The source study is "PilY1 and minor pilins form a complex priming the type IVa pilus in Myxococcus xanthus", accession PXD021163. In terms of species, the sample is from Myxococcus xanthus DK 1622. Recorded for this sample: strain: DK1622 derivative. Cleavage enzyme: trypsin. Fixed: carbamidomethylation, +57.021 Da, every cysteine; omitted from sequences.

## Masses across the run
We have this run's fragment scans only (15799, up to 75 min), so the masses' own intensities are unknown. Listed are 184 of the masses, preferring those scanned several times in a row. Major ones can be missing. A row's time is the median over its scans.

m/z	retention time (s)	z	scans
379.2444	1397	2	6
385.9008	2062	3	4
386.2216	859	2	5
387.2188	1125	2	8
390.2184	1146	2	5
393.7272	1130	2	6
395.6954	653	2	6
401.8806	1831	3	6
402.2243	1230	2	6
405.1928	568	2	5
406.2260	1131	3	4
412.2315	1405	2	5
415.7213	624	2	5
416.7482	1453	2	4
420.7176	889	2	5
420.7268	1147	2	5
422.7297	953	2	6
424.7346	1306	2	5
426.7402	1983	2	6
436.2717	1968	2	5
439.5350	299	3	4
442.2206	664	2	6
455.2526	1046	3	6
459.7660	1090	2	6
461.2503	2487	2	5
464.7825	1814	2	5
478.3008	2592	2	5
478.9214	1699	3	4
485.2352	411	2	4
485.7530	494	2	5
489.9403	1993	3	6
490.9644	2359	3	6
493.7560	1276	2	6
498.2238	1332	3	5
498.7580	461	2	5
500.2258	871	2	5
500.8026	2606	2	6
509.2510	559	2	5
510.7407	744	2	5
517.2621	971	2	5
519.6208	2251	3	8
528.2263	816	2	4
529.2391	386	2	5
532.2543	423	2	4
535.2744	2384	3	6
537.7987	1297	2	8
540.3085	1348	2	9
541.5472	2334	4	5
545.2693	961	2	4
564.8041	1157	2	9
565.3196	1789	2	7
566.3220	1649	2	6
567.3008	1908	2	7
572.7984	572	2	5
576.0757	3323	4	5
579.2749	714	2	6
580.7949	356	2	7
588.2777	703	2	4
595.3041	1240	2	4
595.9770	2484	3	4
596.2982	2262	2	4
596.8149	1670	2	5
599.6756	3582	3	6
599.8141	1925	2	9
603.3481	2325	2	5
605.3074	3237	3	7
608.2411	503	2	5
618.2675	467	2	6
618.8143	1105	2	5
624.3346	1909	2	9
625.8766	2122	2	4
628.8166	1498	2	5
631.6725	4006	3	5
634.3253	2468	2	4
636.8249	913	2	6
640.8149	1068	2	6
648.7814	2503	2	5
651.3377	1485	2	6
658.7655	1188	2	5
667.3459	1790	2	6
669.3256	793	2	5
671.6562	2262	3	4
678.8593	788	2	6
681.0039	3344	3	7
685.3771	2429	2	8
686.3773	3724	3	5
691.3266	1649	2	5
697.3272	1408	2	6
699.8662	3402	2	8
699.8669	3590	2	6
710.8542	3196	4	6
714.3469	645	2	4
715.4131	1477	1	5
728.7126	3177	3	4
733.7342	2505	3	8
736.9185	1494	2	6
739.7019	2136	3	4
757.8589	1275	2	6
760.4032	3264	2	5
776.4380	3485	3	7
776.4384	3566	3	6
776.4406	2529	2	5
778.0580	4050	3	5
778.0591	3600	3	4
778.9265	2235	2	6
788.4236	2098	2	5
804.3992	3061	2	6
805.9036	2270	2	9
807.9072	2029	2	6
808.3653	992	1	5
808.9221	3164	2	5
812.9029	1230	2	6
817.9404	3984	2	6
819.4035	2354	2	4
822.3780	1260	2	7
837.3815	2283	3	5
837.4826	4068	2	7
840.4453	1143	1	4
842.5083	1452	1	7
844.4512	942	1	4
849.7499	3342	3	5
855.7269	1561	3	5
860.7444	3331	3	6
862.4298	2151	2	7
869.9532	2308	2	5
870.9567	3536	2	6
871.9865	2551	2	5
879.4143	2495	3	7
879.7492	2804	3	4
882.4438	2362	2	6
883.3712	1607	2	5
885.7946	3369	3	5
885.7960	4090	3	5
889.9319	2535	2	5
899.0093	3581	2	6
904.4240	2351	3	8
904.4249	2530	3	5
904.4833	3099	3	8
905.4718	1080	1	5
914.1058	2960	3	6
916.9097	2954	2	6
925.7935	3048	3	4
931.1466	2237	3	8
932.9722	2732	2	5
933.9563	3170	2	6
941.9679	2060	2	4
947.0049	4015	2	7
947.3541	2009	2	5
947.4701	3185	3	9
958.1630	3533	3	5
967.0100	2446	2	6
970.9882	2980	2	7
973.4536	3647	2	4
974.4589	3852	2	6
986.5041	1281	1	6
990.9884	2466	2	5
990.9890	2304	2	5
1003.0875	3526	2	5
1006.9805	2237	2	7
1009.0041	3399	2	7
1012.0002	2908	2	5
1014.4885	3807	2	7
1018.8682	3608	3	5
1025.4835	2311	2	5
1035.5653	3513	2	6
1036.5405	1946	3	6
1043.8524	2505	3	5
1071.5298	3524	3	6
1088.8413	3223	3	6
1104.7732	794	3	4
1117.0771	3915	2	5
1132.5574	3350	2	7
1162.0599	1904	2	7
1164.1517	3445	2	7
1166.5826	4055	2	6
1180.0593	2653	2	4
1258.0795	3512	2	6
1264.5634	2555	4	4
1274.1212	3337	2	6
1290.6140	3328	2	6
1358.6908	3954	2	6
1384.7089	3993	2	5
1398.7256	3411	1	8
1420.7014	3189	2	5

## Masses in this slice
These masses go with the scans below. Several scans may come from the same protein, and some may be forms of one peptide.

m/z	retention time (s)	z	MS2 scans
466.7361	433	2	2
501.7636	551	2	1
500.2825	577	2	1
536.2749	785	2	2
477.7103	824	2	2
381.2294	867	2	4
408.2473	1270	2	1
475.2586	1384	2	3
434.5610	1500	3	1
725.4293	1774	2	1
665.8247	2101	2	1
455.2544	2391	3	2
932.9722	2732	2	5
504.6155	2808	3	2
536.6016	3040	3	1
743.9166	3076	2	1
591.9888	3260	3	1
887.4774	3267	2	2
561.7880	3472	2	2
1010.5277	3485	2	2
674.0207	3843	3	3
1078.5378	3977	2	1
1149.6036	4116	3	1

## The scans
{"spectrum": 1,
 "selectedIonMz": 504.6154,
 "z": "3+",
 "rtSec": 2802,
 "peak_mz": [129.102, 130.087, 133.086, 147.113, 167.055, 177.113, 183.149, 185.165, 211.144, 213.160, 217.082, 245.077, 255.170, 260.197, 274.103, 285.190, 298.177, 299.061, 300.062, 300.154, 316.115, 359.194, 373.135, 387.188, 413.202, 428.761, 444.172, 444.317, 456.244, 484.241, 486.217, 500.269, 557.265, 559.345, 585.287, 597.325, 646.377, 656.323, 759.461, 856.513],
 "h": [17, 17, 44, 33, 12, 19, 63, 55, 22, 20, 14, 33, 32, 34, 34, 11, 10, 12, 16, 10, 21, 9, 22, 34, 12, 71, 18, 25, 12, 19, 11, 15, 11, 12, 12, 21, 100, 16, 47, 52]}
Candidates:
* LVDEAGAPLSDALLK, probability 0.99
Protein: Lipoprotein (MXAN_5297, Q1D1M5)
Fragment assignments: 646.377 [y6] | 428.761 [y8^2+] | 183.149 [internal PL-28] | 185.165 [a2] | 856.513 [y8] | 759.461 [y7] | 260.197 [y2] | 274.103 [internal SDA] | 387.188 [internal LSDA] | 147.113 [y1] | 245.077 [internal DE] | 444.317 [y4] | 373.135 [internal DEAG] | 211.144 [internal PL] | 597.325 [internal PLSDAL] | 316.115 [internal DEA] | 213.160 [b2] | 484.241 [internal PLSDA] | 129.102 [y1-18] | 130.087 [y1-17] | 656.323 [b7] | 217.082 [internal DE-28] | 413.202 [internal PLSD] | 585.287 [b6] | 559.345 [y5] | 300.154 [internal DAL] | 298.177 [internal PLS]

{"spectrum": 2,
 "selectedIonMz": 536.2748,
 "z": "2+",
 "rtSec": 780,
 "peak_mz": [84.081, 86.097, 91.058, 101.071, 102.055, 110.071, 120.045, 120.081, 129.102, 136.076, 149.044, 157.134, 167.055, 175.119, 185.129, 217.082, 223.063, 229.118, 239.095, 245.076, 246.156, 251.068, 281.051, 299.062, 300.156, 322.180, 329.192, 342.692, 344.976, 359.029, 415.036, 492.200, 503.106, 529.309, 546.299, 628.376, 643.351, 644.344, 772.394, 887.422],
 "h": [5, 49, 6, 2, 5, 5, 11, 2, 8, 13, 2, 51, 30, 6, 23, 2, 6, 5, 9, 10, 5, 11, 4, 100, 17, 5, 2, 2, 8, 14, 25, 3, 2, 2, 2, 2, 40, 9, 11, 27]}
Candidates:
* ALDEPNSVAR, probability 0.99
Protein: PBS lyase HEAT-like repeat protein (MXAN_3838, Q1D5Q3)
Fragment assignments: 157.134 [a2] | 86.097 [imm L/I] | 643.351 [y6] | 887.422 [y8] | 185.129 [b2] | 300.156 [b3] | 772.394 [y7] | 245.076 [internal DE] | 175.119 [y1] | 229.118 [internal LD] | 102.055 [imm E] | 322.180 [y6^2+] | 246.156 [y2] | 546.299 [y5] | 217.082 [internal DE-28]

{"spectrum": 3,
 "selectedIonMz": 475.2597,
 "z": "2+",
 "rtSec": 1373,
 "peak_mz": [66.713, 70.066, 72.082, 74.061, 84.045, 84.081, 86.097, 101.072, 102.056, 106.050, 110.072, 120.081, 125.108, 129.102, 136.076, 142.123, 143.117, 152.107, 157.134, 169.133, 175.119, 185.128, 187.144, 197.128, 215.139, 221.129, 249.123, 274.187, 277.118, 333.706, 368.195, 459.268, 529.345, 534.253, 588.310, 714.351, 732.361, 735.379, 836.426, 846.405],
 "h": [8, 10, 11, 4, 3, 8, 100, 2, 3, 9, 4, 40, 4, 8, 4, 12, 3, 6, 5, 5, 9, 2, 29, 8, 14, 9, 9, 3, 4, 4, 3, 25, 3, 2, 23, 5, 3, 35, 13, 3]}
Candidates:
* LTFEGQVR, probability 0.99
Protein: Cell shape determination protein CcmA (MXAN_7475, Q1CVJ5)
Fragment assignments: 86.097 [imm L/I] | 120.081 [imm F] | 735.379 [y6] | 187.144 [a2] | 459.268 [y4] | 588.310 [y5] | 215.139 [b2] | 836.426 [y7] | 72.082 [imm V] | 175.119 [y1] | 221.129 [internal TF-28] | 249.123 [internal TF] | 197.128 [b2-18] | 277.118 [internal FE] | 74.061 [imm T] | 102.056 [imm E] | 368.195 [y6^2+] | 84.045 [imm E-18] | 274.187 [y2] | 101.072 [imm Q]

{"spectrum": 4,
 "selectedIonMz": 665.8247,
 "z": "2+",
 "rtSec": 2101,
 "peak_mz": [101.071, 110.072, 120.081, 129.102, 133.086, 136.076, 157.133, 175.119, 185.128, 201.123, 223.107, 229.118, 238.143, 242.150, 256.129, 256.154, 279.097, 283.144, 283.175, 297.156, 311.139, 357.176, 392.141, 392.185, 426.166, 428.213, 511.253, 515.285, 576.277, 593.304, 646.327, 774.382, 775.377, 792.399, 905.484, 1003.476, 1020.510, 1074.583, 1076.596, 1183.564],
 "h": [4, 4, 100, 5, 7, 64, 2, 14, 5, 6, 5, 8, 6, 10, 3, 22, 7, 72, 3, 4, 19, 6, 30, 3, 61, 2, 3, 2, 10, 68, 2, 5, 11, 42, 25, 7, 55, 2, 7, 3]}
Candidates:
* FYDLQAPGTYR, probability 0.99
Protein: Extracellular protease domain protein (MXAN_6539, Q1CY62)
Fragment assignments: 120.081 [imm F] | 283.144 [a2] | 593.304 [y5] | 136.076 [imm Y] | 426.166 [b3] | 1020.510 [y9] | 792.399 [y7] | 905.484 [y8] | 311.139 [b2] | 175.119 [y1] | 775.377 [y7-17] | 576.277 [y5-17] | 242.150 [internal LQ] | 229.118 [internal DL] | 279.097 [internal YD] | 1003.476 [y9-17] | 201.123 [internal DL-28] | 357.176 [internal DLQ] | 774.382 [y7-18] | 297.156 [y5^2+] | 101.071 [imm Q] | 1183.564 [y10] | 256.129 [internal PGT] | 646.327 [y6-18] | 428.213 [internal DLQA]

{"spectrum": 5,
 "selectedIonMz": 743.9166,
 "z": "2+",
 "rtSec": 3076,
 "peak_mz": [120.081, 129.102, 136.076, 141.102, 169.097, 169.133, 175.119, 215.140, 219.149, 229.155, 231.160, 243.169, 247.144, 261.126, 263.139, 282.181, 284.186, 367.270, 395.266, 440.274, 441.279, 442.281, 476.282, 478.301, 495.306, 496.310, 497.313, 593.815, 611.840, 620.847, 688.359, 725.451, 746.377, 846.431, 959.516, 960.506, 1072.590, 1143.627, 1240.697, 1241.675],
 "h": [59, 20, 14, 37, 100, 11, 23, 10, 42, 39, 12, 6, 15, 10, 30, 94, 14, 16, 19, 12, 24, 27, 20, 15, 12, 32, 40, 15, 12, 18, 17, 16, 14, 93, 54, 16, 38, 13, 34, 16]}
Candidates:
* FVPALLTGPDTSLR, probability 0.99
Protein: Outer membrane protein beta-barrel domain-containing protein (MXAN_6583, Q1CY19)
Fragment assignments: 282.181 [internal PAL] | 846.431 [y8] | 120.081 [imm F] | 959.516 [y9] | 219.149 [a2] | 1072.590 [y10] | 1240.697 [y12] | 496.310 [internal PALLT] | 175.119 [y1] | 476.282 [y4] | 395.266 [internal PALL] | 620.847 [y12^2+] | 688.359 [y6] | 247.144 [b2] | 1143.627 [y11] | 611.840 [y12-18^2+]

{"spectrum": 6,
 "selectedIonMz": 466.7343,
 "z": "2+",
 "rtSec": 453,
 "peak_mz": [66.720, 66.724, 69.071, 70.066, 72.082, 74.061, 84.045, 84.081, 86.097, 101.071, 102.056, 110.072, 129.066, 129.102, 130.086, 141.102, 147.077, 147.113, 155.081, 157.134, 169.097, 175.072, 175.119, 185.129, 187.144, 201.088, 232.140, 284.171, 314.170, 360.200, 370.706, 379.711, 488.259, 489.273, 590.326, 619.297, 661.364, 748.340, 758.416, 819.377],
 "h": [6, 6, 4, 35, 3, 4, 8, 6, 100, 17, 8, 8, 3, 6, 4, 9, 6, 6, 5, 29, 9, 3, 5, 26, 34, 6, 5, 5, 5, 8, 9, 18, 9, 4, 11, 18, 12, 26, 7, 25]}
Candidates:
* IAEMQQGR, probability 0.99
Protein: Lipoprotein (MXAN_3573, Q1D6G0)
Fragment assignments: 86.097 [imm L/I] | 157.134 [a2] | 748.340 [y6] | 185.129 [b2] | 819.377 [y7] | 619.297 [y5] | 101.071 [imm Q] | 488.259 [y4] | 102.056 [imm E] | 360.200 [y3] | 84.045 [imm E-18] | 201.088 [internal AE] | 175.119 [y1] | 232.140 [y2] | 314.170 [b3]

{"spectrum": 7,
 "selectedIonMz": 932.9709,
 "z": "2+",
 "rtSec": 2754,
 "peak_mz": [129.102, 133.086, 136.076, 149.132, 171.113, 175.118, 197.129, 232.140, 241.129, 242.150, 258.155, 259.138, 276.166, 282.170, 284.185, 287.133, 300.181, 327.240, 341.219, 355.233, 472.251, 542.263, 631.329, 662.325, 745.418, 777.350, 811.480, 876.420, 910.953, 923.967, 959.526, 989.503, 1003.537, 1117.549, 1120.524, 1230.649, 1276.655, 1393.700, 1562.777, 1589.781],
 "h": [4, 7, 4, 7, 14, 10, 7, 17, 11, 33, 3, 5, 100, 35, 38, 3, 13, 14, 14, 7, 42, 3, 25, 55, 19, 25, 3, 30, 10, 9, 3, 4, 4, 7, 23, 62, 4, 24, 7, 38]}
Candidates:
* TRVDGTFEVDLLGADTR, probability 0.90
Protein: Lipoprotein (MXAN_5297, Q1D1M5)
Fragment assignments: 276.166 [y2] | 472.251 [b4] | 1589.781 [b15] | 242.150 [internal LGA] | 1393.700 [y13] | 1120.524 [b10] | 745.418 [y7] | 241.129 [b2-17] | 175.118 [y1] | 923.967 [prec-18^2+] | 355.233 [internal LLGA] | 259.138 [y2-17] | 258.155 [b2] | 959.526 [y9]

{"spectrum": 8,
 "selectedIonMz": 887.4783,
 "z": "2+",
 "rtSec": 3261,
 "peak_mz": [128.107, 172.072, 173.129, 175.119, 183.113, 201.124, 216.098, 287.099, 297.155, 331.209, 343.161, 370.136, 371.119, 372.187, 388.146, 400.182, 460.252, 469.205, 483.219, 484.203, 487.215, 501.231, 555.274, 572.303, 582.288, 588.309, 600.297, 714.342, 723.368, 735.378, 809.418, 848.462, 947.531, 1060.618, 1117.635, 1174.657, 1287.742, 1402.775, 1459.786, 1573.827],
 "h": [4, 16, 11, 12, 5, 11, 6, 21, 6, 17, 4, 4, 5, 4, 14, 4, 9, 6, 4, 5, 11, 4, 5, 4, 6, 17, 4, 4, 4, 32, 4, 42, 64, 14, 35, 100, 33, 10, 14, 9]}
Candidates:
* VTNGDLGGIVLFQEGVR, probability 0.99
Protein: Lipoprotein (MXAN_5297, Q1D1M5)
Fragment assignments: 1174.657 [y11] | 947.531 [y8] | 848.462 [y7] | 1117.635 [y10] | 1287.742 [y12] | 735.378 [y6] | 287.099 [internal NGD] | 331.209 [y3] | 588.309 [y5] | 172.072 [internal NG] | 1459.786 [y14] | 1060.618 [y9] | 388.146 [internal TNGD] | 175.119 [y1] | 201.124 [b2] | 487.215 [b5] | 173.129 [a2] | 1402.775 [y13] | 1573.827 [y15] | 460.252 [y4] | 216.098 [internal TN] | 469.205 [b5-18] | 297.155 [b3-18] | 582.288 [b6-18] | 183.113 [b2-18] | 400.182 [internal NGDL] | 809.418 [b9-18] | 600.297 [b6] | 343.161 [internal GDLG] | 372.187 [b4] | 572.303 [a6] | 714.342 [b8]

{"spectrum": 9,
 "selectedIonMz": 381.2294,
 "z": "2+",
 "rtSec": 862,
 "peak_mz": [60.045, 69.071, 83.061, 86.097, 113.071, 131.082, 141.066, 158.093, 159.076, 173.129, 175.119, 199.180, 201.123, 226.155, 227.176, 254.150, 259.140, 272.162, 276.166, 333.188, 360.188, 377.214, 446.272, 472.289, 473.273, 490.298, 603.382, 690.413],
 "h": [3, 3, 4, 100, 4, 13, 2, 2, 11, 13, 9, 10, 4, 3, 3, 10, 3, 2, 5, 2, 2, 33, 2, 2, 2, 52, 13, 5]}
Candidates:
* ASIITTR, probability 0.99
Protein: Lipoprotein (MXAN_5297, Q1D1M5)
Fragment assignments: 86.097 [imm L/I] | 490.298 [y4] | 377.214 [y3] | 173.129 [internal SI-28] | 603.382 [y5] | 131.082 [a2] | 159.076 [b2] | 199.180 [internal II-28] | 254.150 [b3-18] | 175.119 [y1] | 690.413 [y6] | 276.166 [y2] | 201.123 [internal SI] | 259.140 [y2-17] | 227.176 [internal II] | 60.045 [imm S] | 360.188 [y3-17] | 158.093 [y1-17] | 272.162 [b3] | 472.289 [y4-18] | 141.066 [b2-18] | 473.273 [y4-17]

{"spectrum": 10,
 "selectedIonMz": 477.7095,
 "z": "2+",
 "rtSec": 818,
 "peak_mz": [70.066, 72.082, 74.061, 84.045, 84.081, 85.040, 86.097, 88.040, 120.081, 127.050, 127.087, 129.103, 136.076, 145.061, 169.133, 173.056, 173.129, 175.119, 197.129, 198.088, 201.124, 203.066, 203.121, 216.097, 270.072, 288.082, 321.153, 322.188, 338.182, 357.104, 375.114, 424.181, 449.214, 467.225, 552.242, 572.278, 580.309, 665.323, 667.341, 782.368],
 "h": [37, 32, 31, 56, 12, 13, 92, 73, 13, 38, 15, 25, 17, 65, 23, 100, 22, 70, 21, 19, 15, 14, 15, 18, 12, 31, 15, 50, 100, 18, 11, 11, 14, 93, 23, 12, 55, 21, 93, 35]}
Candidates:
* DGDSLEYR, probability 0.99
Protein: Extracellular protease domain protein (MXAN_6539, Q1CY62)
Fragment assignments: 338.182 [y2] | 173.056 [b2] | 667.341 [y5] | 467.225 [y3] | 86.097 [imm L/I] | 88.040 [a1] | 175.119 [y1] | 145.061 [a2] | 84.045 [imm E-18] | 580.309 [y4] | 782.368 [y6] | 288.082 [b3] | 173.129 [internal SL-28] | 357.104 [b4-18] | 136.076 [imm Y] | 201.124 [internal SL] | 321.153 [y2-17] | 203.066 [internal DS] | 449.214 [y3-18] | 270.072 [b3-18] | 375.114 [b4]

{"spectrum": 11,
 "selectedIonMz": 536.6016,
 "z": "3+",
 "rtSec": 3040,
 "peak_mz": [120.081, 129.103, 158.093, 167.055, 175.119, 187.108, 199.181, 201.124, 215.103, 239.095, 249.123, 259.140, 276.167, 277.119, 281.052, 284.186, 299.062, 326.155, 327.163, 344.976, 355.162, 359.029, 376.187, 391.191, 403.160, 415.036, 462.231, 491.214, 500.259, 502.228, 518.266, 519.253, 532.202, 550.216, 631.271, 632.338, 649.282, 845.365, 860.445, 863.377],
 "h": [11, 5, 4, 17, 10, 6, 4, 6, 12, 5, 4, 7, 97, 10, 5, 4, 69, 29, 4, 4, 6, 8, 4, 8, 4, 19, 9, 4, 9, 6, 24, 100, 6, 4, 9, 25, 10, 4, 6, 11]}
Against scan 7, this peptide measures about 257.14 Da lighter. The peaks in common include scan 7's y1 and y2. Shifted by that mass: that scan's b4 to 215.103 (b2 here), b10 to 863.377 (b8 here).
Candidates:
* VDGTFEVDLLGADTR, probability 0.99
Protein: Lipoprotein (MXAN_5297, Q1D1M5)
Fragment assignments: 519.253 [y5] | 276.167 [y2] | 632.338 [y6] | 215.103 [b2] | 863.377 [b8] | 120.081 [imm F] | 649.282 [b6] | 175.119 [y1] | 277.119 [internal FE] | 631.271 [b6-18] | 462.231 [y4] | 391.191 [y3] | 259.140 [y2-17] | 502.228 [b5-18] | 355.162 [b4-18] | 860.445 [y8] | 187.108 [a2] | 376.187 [internal FEV] | 845.365 [b8-18] | 491.214 [internal FEVD] | 249.123 [internal TF] | 158.093 [y1-17]

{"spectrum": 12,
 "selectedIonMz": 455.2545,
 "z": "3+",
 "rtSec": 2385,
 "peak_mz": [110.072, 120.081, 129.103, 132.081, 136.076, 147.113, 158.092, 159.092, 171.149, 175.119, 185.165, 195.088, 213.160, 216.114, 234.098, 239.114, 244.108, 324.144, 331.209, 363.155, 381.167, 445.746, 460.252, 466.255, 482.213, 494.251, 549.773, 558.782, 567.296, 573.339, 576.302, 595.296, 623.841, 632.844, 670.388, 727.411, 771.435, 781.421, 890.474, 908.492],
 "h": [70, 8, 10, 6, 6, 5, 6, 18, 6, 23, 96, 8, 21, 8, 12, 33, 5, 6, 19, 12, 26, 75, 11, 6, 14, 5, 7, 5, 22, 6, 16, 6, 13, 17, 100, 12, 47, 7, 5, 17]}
Candidates:
* VLGWHTPLEGVR, probability 0.99
Protein: Extracellular protease domain protein (MXAN_6539, Q1CY62)
Fragment assignments: 670.388 [y6] | 185.165 [a2] | 445.746 [y8-18^2+] | 110.072 [imm H] | 771.435 [y7] | 239.114 [internal HT] | 381.167 [internal GWH] | 175.119 [y1] | 567.296 [y10-18^2+] | 213.160 [b2] | 331.209 [y3] | 159.092 [imm W] | 632.844 [y11^2+] | 908.492 [y8] | 576.302 [y10^2+] | 482.213 [internal GWHT] | 623.841 [y11-18^2+] | 460.252 [y4] | 216.114 [internal GW-28] | 324.144 [internal WH] | 573.339 [y5] | 158.092 [y1-17] | 244.108 [internal GW] | 494.251 [internal LGWH]

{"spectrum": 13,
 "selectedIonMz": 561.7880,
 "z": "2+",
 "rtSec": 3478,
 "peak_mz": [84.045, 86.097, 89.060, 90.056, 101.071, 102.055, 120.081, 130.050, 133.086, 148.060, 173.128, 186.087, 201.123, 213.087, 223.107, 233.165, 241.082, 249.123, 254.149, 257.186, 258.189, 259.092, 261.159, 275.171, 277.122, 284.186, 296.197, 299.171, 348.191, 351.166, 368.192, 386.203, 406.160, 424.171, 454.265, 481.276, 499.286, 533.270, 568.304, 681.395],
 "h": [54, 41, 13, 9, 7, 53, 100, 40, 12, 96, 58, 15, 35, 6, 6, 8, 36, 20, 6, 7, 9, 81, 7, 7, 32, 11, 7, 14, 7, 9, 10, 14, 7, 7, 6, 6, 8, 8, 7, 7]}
Candidates:
* SLGQLSLFEE, probability 0.99
Protein: Lipoprotein (MXAN_5297, Q1D1M5)
Fragment assignments: 120.081 [imm F] | 148.060 [y1] | 259.092 [y2-18] | 173.128 [a2] | 84.045 [imm E-18] | 102.055 [imm E] | 86.097 [imm L/I] | 130.050 [y1-18] | 201.123 [b2] | 186.087 [internal GQ] | 299.171 [internal LGQ] | 386.203 [b4] | 368.192 [b4-18] | 233.165 [internal LF-28] | 499.286 [b5] | 101.071 [imm Q] | 348.191 [internal SLF] | 681.395 [b7-18] | 424.171 [y3] | 261.159 [internal LF] | 568.304 [b6-18] | 406.160 [y3-18] | 481.276 [b5-18]

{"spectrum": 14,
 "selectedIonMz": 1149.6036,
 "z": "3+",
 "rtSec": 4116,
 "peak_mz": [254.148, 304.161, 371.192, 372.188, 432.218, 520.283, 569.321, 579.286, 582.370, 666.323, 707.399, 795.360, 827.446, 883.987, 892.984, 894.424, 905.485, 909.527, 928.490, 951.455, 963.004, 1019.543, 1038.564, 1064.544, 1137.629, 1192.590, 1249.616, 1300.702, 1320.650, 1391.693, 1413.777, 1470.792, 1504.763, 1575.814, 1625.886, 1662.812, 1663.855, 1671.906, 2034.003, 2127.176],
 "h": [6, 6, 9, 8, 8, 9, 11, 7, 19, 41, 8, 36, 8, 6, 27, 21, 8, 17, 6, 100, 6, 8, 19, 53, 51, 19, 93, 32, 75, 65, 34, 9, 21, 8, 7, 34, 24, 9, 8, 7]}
Candidates:
* RIQALGGGGVEVYLGSNLSALAAGQLGVESFQER, probability 0.99
Protein: Outer membrane protein beta-barrel domain-containing protein (MXAN_4976, Q1D2J1)
Fragment assignments: 951.455 [y8] | 1249.616 [y11] | 1320.650 [y12] | 1391.693 [y13] | 1064.544 [y9] | 1137.629 [b12] | 666.323 [y5] | 795.360 [y6] | 1413.777 [b14] | 1662.812 [y16] | 1300.702 [b13] | 892.984 [b18^2+] | 1504.763 [y14] | 894.424 [y7] | 1038.564 [b11] | 582.370 [b5] | 1192.590 [y10] | 909.527 [b10] | 569.321 [b12^2+] | 1470.792 [b15] | 1671.906 [b17] | 1019.543 [b21-18^2+] | 372.188 [internal LGSN] | 432.218 [y3] | 2034.003 [y20] | 827.446 [b17-18^2+] | 1575.814 [y15] | 707.399 [b14^2+] | 579.286 [y4] | 2127.176 [b22] | 304.161 [y2] | 963.004 [b20-18^2+] | 883.987 [b18-18^2+]

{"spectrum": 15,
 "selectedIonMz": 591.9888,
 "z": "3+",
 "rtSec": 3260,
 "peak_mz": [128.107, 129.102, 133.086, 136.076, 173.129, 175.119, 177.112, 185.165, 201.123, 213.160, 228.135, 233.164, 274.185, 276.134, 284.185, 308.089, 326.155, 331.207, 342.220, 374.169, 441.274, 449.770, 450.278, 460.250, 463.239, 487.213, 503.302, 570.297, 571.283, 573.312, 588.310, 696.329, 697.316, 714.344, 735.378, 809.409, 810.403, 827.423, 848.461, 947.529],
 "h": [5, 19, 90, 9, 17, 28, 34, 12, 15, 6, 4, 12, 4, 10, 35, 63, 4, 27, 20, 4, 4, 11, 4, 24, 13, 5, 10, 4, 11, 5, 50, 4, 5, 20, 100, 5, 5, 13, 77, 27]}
Same neutral mass as scan 8, in a different charge state and at about the same time. Recurring here: scan 8's b8, y1, y3, y4, y5, y6, y7 and y8.
Candidates:
* VTNGDLGGIVLFQEGVR, probability 0.99
Protein: Lipoprotein (MXAN_5297, Q1D1M5)
Fragment assignments: 735.378 [y6] | 848.461 [y7] | 588.310 [y5] | 175.119 [y1] | 331.207 [y3] | 947.529 [y8] | 460.250 [y4] | 714.344 [b8] | 173.129 [a2] | 201.123 [b2] | 827.423 [b9] | 185.165 [internal IV-28] | 571.283 [y5-17] | 276.134 [internal FQ] | 213.160 [internal IV] | 810.403 [b9-17] | 809.409 [b9-18] | 487.213 [b5] | 697.316 [b8-17] | 228.135 [internal LGG] | 274.185 [y2] | 696.329 [b8-18] | 570.297 [y5-18]

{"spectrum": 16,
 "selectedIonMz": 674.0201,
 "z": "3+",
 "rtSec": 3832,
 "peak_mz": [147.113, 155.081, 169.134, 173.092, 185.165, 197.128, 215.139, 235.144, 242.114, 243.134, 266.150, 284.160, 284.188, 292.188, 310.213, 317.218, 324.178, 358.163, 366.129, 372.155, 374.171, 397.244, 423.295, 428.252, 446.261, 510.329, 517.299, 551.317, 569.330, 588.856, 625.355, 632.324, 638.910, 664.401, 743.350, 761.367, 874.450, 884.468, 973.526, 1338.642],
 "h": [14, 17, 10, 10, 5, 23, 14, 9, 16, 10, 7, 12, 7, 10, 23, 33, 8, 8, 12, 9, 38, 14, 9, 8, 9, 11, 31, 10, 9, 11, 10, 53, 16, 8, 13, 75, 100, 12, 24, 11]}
Candidates:
* ATSPVLLSDYVLEDAEGLK, probability 0.99
Protein: Lipoprotein (MXAN_5297, Q1D1M5)
Fragment assignments: 874.450 [y8] | 761.367 [y7] | 632.324 [y6] | 317.218 [y3] | 517.299 [y5] | 973.526 [y9] | 197.128 [internal PV] | 310.213 [internal PVL] | 155.081 [b2-18] | 242.114 [b3-18] | 147.113 [y1] | 397.244 [internal SPVL] | 215.139 [internal LE-28] | 743.350 [y7-18] | 884.468 [b9] | 284.160 [internal SPV] | 366.129 [internal SDY] | 510.329 [internal PVLLS] | 1338.642 [y12] | 551.317 [b6-18] | 243.134 [internal LE] | 625.355 [internal PVLLSD] | 173.092 [b2] | 169.134 [internal PV-28] | 423.295 [internal PVLL] | 569.330 [b6] | 446.261 [y4] | 428.252 [y4-18] | 664.401 [b7-18] | 358.163 [internal LED] | 266.150 [internal SPV-18]

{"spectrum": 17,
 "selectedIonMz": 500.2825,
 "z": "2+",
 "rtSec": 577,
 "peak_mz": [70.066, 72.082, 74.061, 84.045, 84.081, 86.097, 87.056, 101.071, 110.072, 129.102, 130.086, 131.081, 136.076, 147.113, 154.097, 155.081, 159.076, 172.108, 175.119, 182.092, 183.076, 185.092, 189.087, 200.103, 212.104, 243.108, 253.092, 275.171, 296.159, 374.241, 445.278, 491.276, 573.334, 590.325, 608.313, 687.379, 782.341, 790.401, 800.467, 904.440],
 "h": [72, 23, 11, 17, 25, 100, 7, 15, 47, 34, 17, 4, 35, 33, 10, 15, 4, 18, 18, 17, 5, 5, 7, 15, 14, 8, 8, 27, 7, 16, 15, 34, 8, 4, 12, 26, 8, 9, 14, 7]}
Candidates:
* QAINQAVGAK, probability 0.99
Protein: Aspartate--tRNA(Asp/Asn) ligase (aspS, Q1D3C3)
Fragment assignments: 86.097 [imm L/I] | 491.276 [prec-18^2+] | 129.102 [y1-18] | 147.113 [y1] | 275.171 [y3] | 687.379 [y7] | 84.081 [imm K-17] | 72.082 [imm V] | 172.108 [a2] | 84.045 [imm Q-17] | 182.092 [b2-18] | 130.086 [y1-17] | 374.241 [y4] | 445.278 [y5] | 101.071 [a1] | 200.103 [b2] | 800.467 [y8] | 608.313 [b6-18] | 243.108 [internal NQ] | 573.334 [y6] | 87.056 [imm N] | 296.159 [b3-17] | 183.076 [b2-17]

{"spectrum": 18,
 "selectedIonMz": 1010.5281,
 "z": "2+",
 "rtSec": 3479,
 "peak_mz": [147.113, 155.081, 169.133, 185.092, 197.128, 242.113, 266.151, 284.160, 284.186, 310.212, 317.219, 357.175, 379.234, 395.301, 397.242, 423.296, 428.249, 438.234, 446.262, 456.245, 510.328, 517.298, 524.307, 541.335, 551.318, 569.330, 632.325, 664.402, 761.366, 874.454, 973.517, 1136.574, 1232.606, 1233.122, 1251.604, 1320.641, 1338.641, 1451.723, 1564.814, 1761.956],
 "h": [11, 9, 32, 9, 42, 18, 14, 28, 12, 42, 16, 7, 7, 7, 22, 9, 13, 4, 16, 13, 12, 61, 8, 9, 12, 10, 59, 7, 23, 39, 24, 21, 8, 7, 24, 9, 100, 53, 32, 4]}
Same neutral mass as scan 16, at another charge, but 6 min earlier. The peaks in common include scan 16's y3, y4, y5, y6, y7, y8, y9 and y12.
Candidates:
* ATSPVLLSDYVLEDAEGLK, probability 0.99
Protein: Lipoprotein (MXAN_5297, Q1D1M5)
Fragment assignments: 1338.641 [y12] | 517.298 [y5] | 632.325 [y6] | 1451.723 [y13] | 197.128 [internal PV] | 310.212 [internal PVL] | 874.454 [y8] | 169.133 [internal PV-28] | 1564.814 [y14] | 284.160 [internal SPV] | 1251.604 [y11] | 973.517 [y9] | 761.366 [y7] | 397.242 [internal SPVL] | 1136.574 [y10] | 242.113 [b3-18] | 317.219 [y3] | 446.262 [y4] | 266.151 [internal SPV-18] | 428.249 [y4-18] | 456.245 [b5] | 510.328 [internal PVLLS] | 551.318 [b6-18] | 147.113 [y1] | 569.330 [b6] | 1320.641 [y12-18] | 423.296 [internal PVLL] | 185.092 [internal SP] | 155.081 [b2-18] | 541.335 [a6] | 357.175 [b4] | 664.402 [b7-18] | 438.234 [b5-18]

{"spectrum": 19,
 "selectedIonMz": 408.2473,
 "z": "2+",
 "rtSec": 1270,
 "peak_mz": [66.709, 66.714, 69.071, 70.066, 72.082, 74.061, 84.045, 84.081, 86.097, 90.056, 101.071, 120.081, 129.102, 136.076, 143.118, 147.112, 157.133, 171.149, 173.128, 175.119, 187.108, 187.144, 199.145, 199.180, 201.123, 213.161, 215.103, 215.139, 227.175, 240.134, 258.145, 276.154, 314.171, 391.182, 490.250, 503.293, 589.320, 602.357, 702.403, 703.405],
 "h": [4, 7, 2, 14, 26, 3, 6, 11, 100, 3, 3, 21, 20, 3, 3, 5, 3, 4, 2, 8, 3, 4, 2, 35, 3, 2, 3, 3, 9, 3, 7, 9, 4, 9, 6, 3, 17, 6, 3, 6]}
Candidates:
* LIVVDEK, probability 0.99
Protein: Phosphoglucosamine mutase (glmM, Q1D498)
Fragment assignments: 86.097 [imm L/I] | 199.180 [a2] | 72.082 [imm V] | 129.102 [y1-18] | 589.320 [y5] | 84.081 [imm K-17] | 276.154 [y2] | 227.175 [b2] | 391.182 [y3] | 258.145 [y2-18] | 490.250 [y4] | 84.045 [imm E-18] | 147.112 [y1] | 171.149 [internal VV-28] | 314.171 [internal VVD] | 702.403 [y6] | 187.108 [internal VD-28] | 215.103 [internal VD] | 199.145 [internal VV] | 213.161 [internal IV]

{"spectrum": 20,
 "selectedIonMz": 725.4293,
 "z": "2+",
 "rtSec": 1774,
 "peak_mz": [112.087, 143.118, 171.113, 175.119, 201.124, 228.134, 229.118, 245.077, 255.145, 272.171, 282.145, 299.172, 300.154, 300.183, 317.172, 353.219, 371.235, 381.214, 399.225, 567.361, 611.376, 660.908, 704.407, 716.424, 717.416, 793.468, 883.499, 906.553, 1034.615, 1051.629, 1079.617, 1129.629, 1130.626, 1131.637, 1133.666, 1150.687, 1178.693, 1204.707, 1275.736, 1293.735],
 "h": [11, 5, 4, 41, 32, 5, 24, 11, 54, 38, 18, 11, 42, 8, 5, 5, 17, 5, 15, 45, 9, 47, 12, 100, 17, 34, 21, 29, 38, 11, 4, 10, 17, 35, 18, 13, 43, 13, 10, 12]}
Candidates:
* EVAVQLSRPVVPR, probability 0.99
Protein: Lipoprotein (MXAN_5297, Q1D1M5)
Fragment assignments: 716.424 [prec-18^2+] | 255.145 [y2-17] | 660.908 [y12^2+] | 567.361 [y5] | 1178.693 [b11] | 300.154 [b3] | 175.119 [y1] | 272.171 [y2] | 1034.615 [y9-17] | 793.468 [y7-17] | 201.124 [a2] | 906.553 [y8-17] | 229.118 [b2] | 883.499 [b8] | 1133.666 [y10-17] | 282.145 [b3-18] | 371.235 [y3] | 399.225 [b4] | 1150.687 [y10] | 1204.707 [y11-17] | 299.172 [internal AVQ] | 112.087 [imm R-17] | 1051.629 [y9] | 1275.736 [b12] | 611.376 [y11^2+] | 228.134 [internal VQ] | 143.118 [internal VA-28] | 381.214 [b4-18] | 1079.617 [b10] | 171.113 [internal VA]

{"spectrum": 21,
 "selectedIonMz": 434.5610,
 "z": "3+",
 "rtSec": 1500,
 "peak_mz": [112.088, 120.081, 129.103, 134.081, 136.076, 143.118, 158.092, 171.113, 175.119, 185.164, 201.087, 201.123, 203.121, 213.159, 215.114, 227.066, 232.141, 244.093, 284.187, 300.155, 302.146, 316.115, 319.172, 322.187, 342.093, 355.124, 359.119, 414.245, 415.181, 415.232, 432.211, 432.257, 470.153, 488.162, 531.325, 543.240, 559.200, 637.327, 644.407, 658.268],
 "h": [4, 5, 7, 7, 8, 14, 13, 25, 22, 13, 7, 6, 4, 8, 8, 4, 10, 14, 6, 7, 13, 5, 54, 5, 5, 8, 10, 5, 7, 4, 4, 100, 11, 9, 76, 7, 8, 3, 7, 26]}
Candidates:
* VAEDQDIVLSGR, probability 0.99
Protein: Lipoprotein (MXAN_5297, Q1D1M5)
Fragment assignments: 432.257 [y4] | 531.325 [y5] | 319.172 [y3] | 658.268 [b6] | 171.113 [b2] | 175.119 [y1] | 143.118 [a2] | 244.093 [internal DQ] | 185.164 [internal IV-28] | 158.092 [y1-17] | 302.146 [y3-17] | 359.119 [internal DQD] | 232.141 [y2] | 488.162 [internal EDQD] | 213.159 [internal IV] | 215.114 [y2-17] | 300.155 [b3] | 644.407 [y6] | 201.087 [internal AE] | 415.181 [b4] | 543.240 [b5] | 201.123 [internal LS] | 316.115 [internal AED] | 414.245 [y4-18] | 112.088 [imm R-17] | 415.232 [y4-17]

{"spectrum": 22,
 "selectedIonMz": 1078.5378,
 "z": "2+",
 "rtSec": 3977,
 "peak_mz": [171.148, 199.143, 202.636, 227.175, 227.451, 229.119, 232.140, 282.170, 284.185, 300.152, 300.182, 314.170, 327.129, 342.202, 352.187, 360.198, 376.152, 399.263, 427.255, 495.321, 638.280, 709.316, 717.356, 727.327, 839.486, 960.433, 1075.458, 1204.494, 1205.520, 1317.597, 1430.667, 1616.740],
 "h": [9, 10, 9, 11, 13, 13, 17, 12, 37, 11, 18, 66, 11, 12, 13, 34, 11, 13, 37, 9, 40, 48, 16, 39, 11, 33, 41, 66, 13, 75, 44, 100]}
Candidates:
* VVDLLGELLEDQDEEVQGR, probability 0.99
Protein: PBS lyase HEAT-like repeat protein (MXAN_3838, Q1D5Q3)
Fragment assignments: 1616.740 [y14] | 1317.597 [y11] | 1204.494 [y10] | 314.170 [b3] | 1430.667 [y12] | 1075.458 [y9] | 427.255 [b4] | 360.198 [y3] | 960.433 [y8] | 232.140 [y2] | 717.356 [y6] | 229.119 [internal DL] | 342.202 [internal DLL] | 227.175 [internal LL] | 839.486 [b8] | 199.143 [b2] | 171.148 [a2]

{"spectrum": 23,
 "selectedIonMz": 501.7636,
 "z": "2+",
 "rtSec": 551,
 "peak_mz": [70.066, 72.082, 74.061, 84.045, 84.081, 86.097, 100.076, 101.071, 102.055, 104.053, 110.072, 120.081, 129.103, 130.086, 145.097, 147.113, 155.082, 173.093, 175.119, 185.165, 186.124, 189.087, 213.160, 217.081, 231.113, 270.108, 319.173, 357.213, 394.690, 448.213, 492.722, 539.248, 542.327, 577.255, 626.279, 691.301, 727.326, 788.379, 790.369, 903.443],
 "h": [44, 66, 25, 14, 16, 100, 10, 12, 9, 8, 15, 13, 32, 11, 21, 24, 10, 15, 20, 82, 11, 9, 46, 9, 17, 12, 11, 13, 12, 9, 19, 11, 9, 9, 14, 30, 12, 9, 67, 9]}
Candidates:
* VIVNEEGSR, probability 0.99
Protein: Chaperone protein DnaK (dnaK, Q1D7I0)
Fragment assignments: 86.097 [imm L/I] | 185.165 [a2] | 790.369 [y7] | 72.082 [imm V] | 213.160 [b2] | 691.301 [y6] | 175.119 [y1] | 84.045 [imm E-18] | 319.173 [y3] | 102.055 [imm E] | 577.255 [y5] | 448.213 [y4]

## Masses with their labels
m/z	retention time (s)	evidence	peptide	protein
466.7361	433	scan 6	IAEMQQGR	Lipoprotein (Q1D6G0)
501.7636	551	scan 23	VIVNEEGSR	dnaK
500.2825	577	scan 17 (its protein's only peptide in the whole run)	QAINQAVGAK	aspS (rests on one peptide)
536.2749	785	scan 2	ALDEPNSVAR	PBS lyase HEAT-like repeat protein (Q1D5Q3)
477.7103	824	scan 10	DGDSLEYR	Extracellular protease domain protein (Q1CY62)
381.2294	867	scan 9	ASIITTR	Lipoprotein (Q1D1M5)
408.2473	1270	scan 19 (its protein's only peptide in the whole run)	LIVVDEK	glmM (rests on one peptide)
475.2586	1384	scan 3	LTFEGQVR	Cell shape determination protein CcmA (Q1CVJ5)
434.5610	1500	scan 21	VAEDQDIVLSGR	Lipoprotein (Q1D1M5)
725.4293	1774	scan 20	EVAVQLSRPVVPR	Lipoprotein (Q1D1M5)
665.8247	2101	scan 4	FYDLQAPGTYR	Extracellular protease domain protein (Q1CY62)
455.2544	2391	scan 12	VLGWHTPLEGVR	Extracellular protease domain protein (Q1CY62)
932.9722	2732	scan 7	TRVDGTFEVDLLGADTR	Lipoprotein (Q1D1M5)
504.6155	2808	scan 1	LVDEAGAPLSDALLK	Lipoprotein (Q1D1M5)
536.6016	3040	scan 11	VDGTFEVDLLGADTR	Lipoprotein (Q1D1M5)
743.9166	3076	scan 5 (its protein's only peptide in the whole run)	FVPALLTGPDTSLR	Outer membrane protein beta-barrel domain-containing protein (Q1CY19) (rests on one peptide)
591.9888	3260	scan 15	VTNGDLGGIVLFQEGVR	Lipoprotein (Q1D1M5)
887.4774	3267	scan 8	VTNGDLGGIVLFQEGVR	Lipoprotein (Q1D1M5)
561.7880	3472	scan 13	SLGQLSLFEE	Lipoprotein (Q1D1M5)
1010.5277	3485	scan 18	ATSPVLLSDYVLEDAEGLK	Lipoprotein (Q1D1M5)
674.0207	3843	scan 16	ATSPVLLSDYVLEDAEGLK	Lipoprotein (Q1D1M5)
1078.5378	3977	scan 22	VVDLLGELLEDQDEEVQGR	PBS lyase HEAT-like repeat protein (Q1D5Q3)
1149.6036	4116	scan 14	RIQALGGGGVEVYLGSNLSALAAGQLGVESFQER	Outer membrane protein beta-barrel domain-containing protein (Q1D2J1)

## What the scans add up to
- Scans 1, 7, 8, 9, 11, 13, 15, 16, 18, 20 and 21: 9 peptides of Lipoprotein (MXAN_5297, Q1D1M5). These scans cover residues 10-36, 59-75, 164-189, 234-263 and 334-343 of its 343 residues.
- Scans 2 and 22: 2 peptides of PBS lyase HEAT-like repeat protein (MXAN_3838, Q1D5Q3). These scans cover residues 83-101 and 617-626 of its 706 residues.
- Scans 4, 10 and 12: 3 peptides of Extracellular protease domain protein (MXAN_6539, Q1CY62). These scans cover residues 78-89, 98-105 and 137-147 of its 187 residues.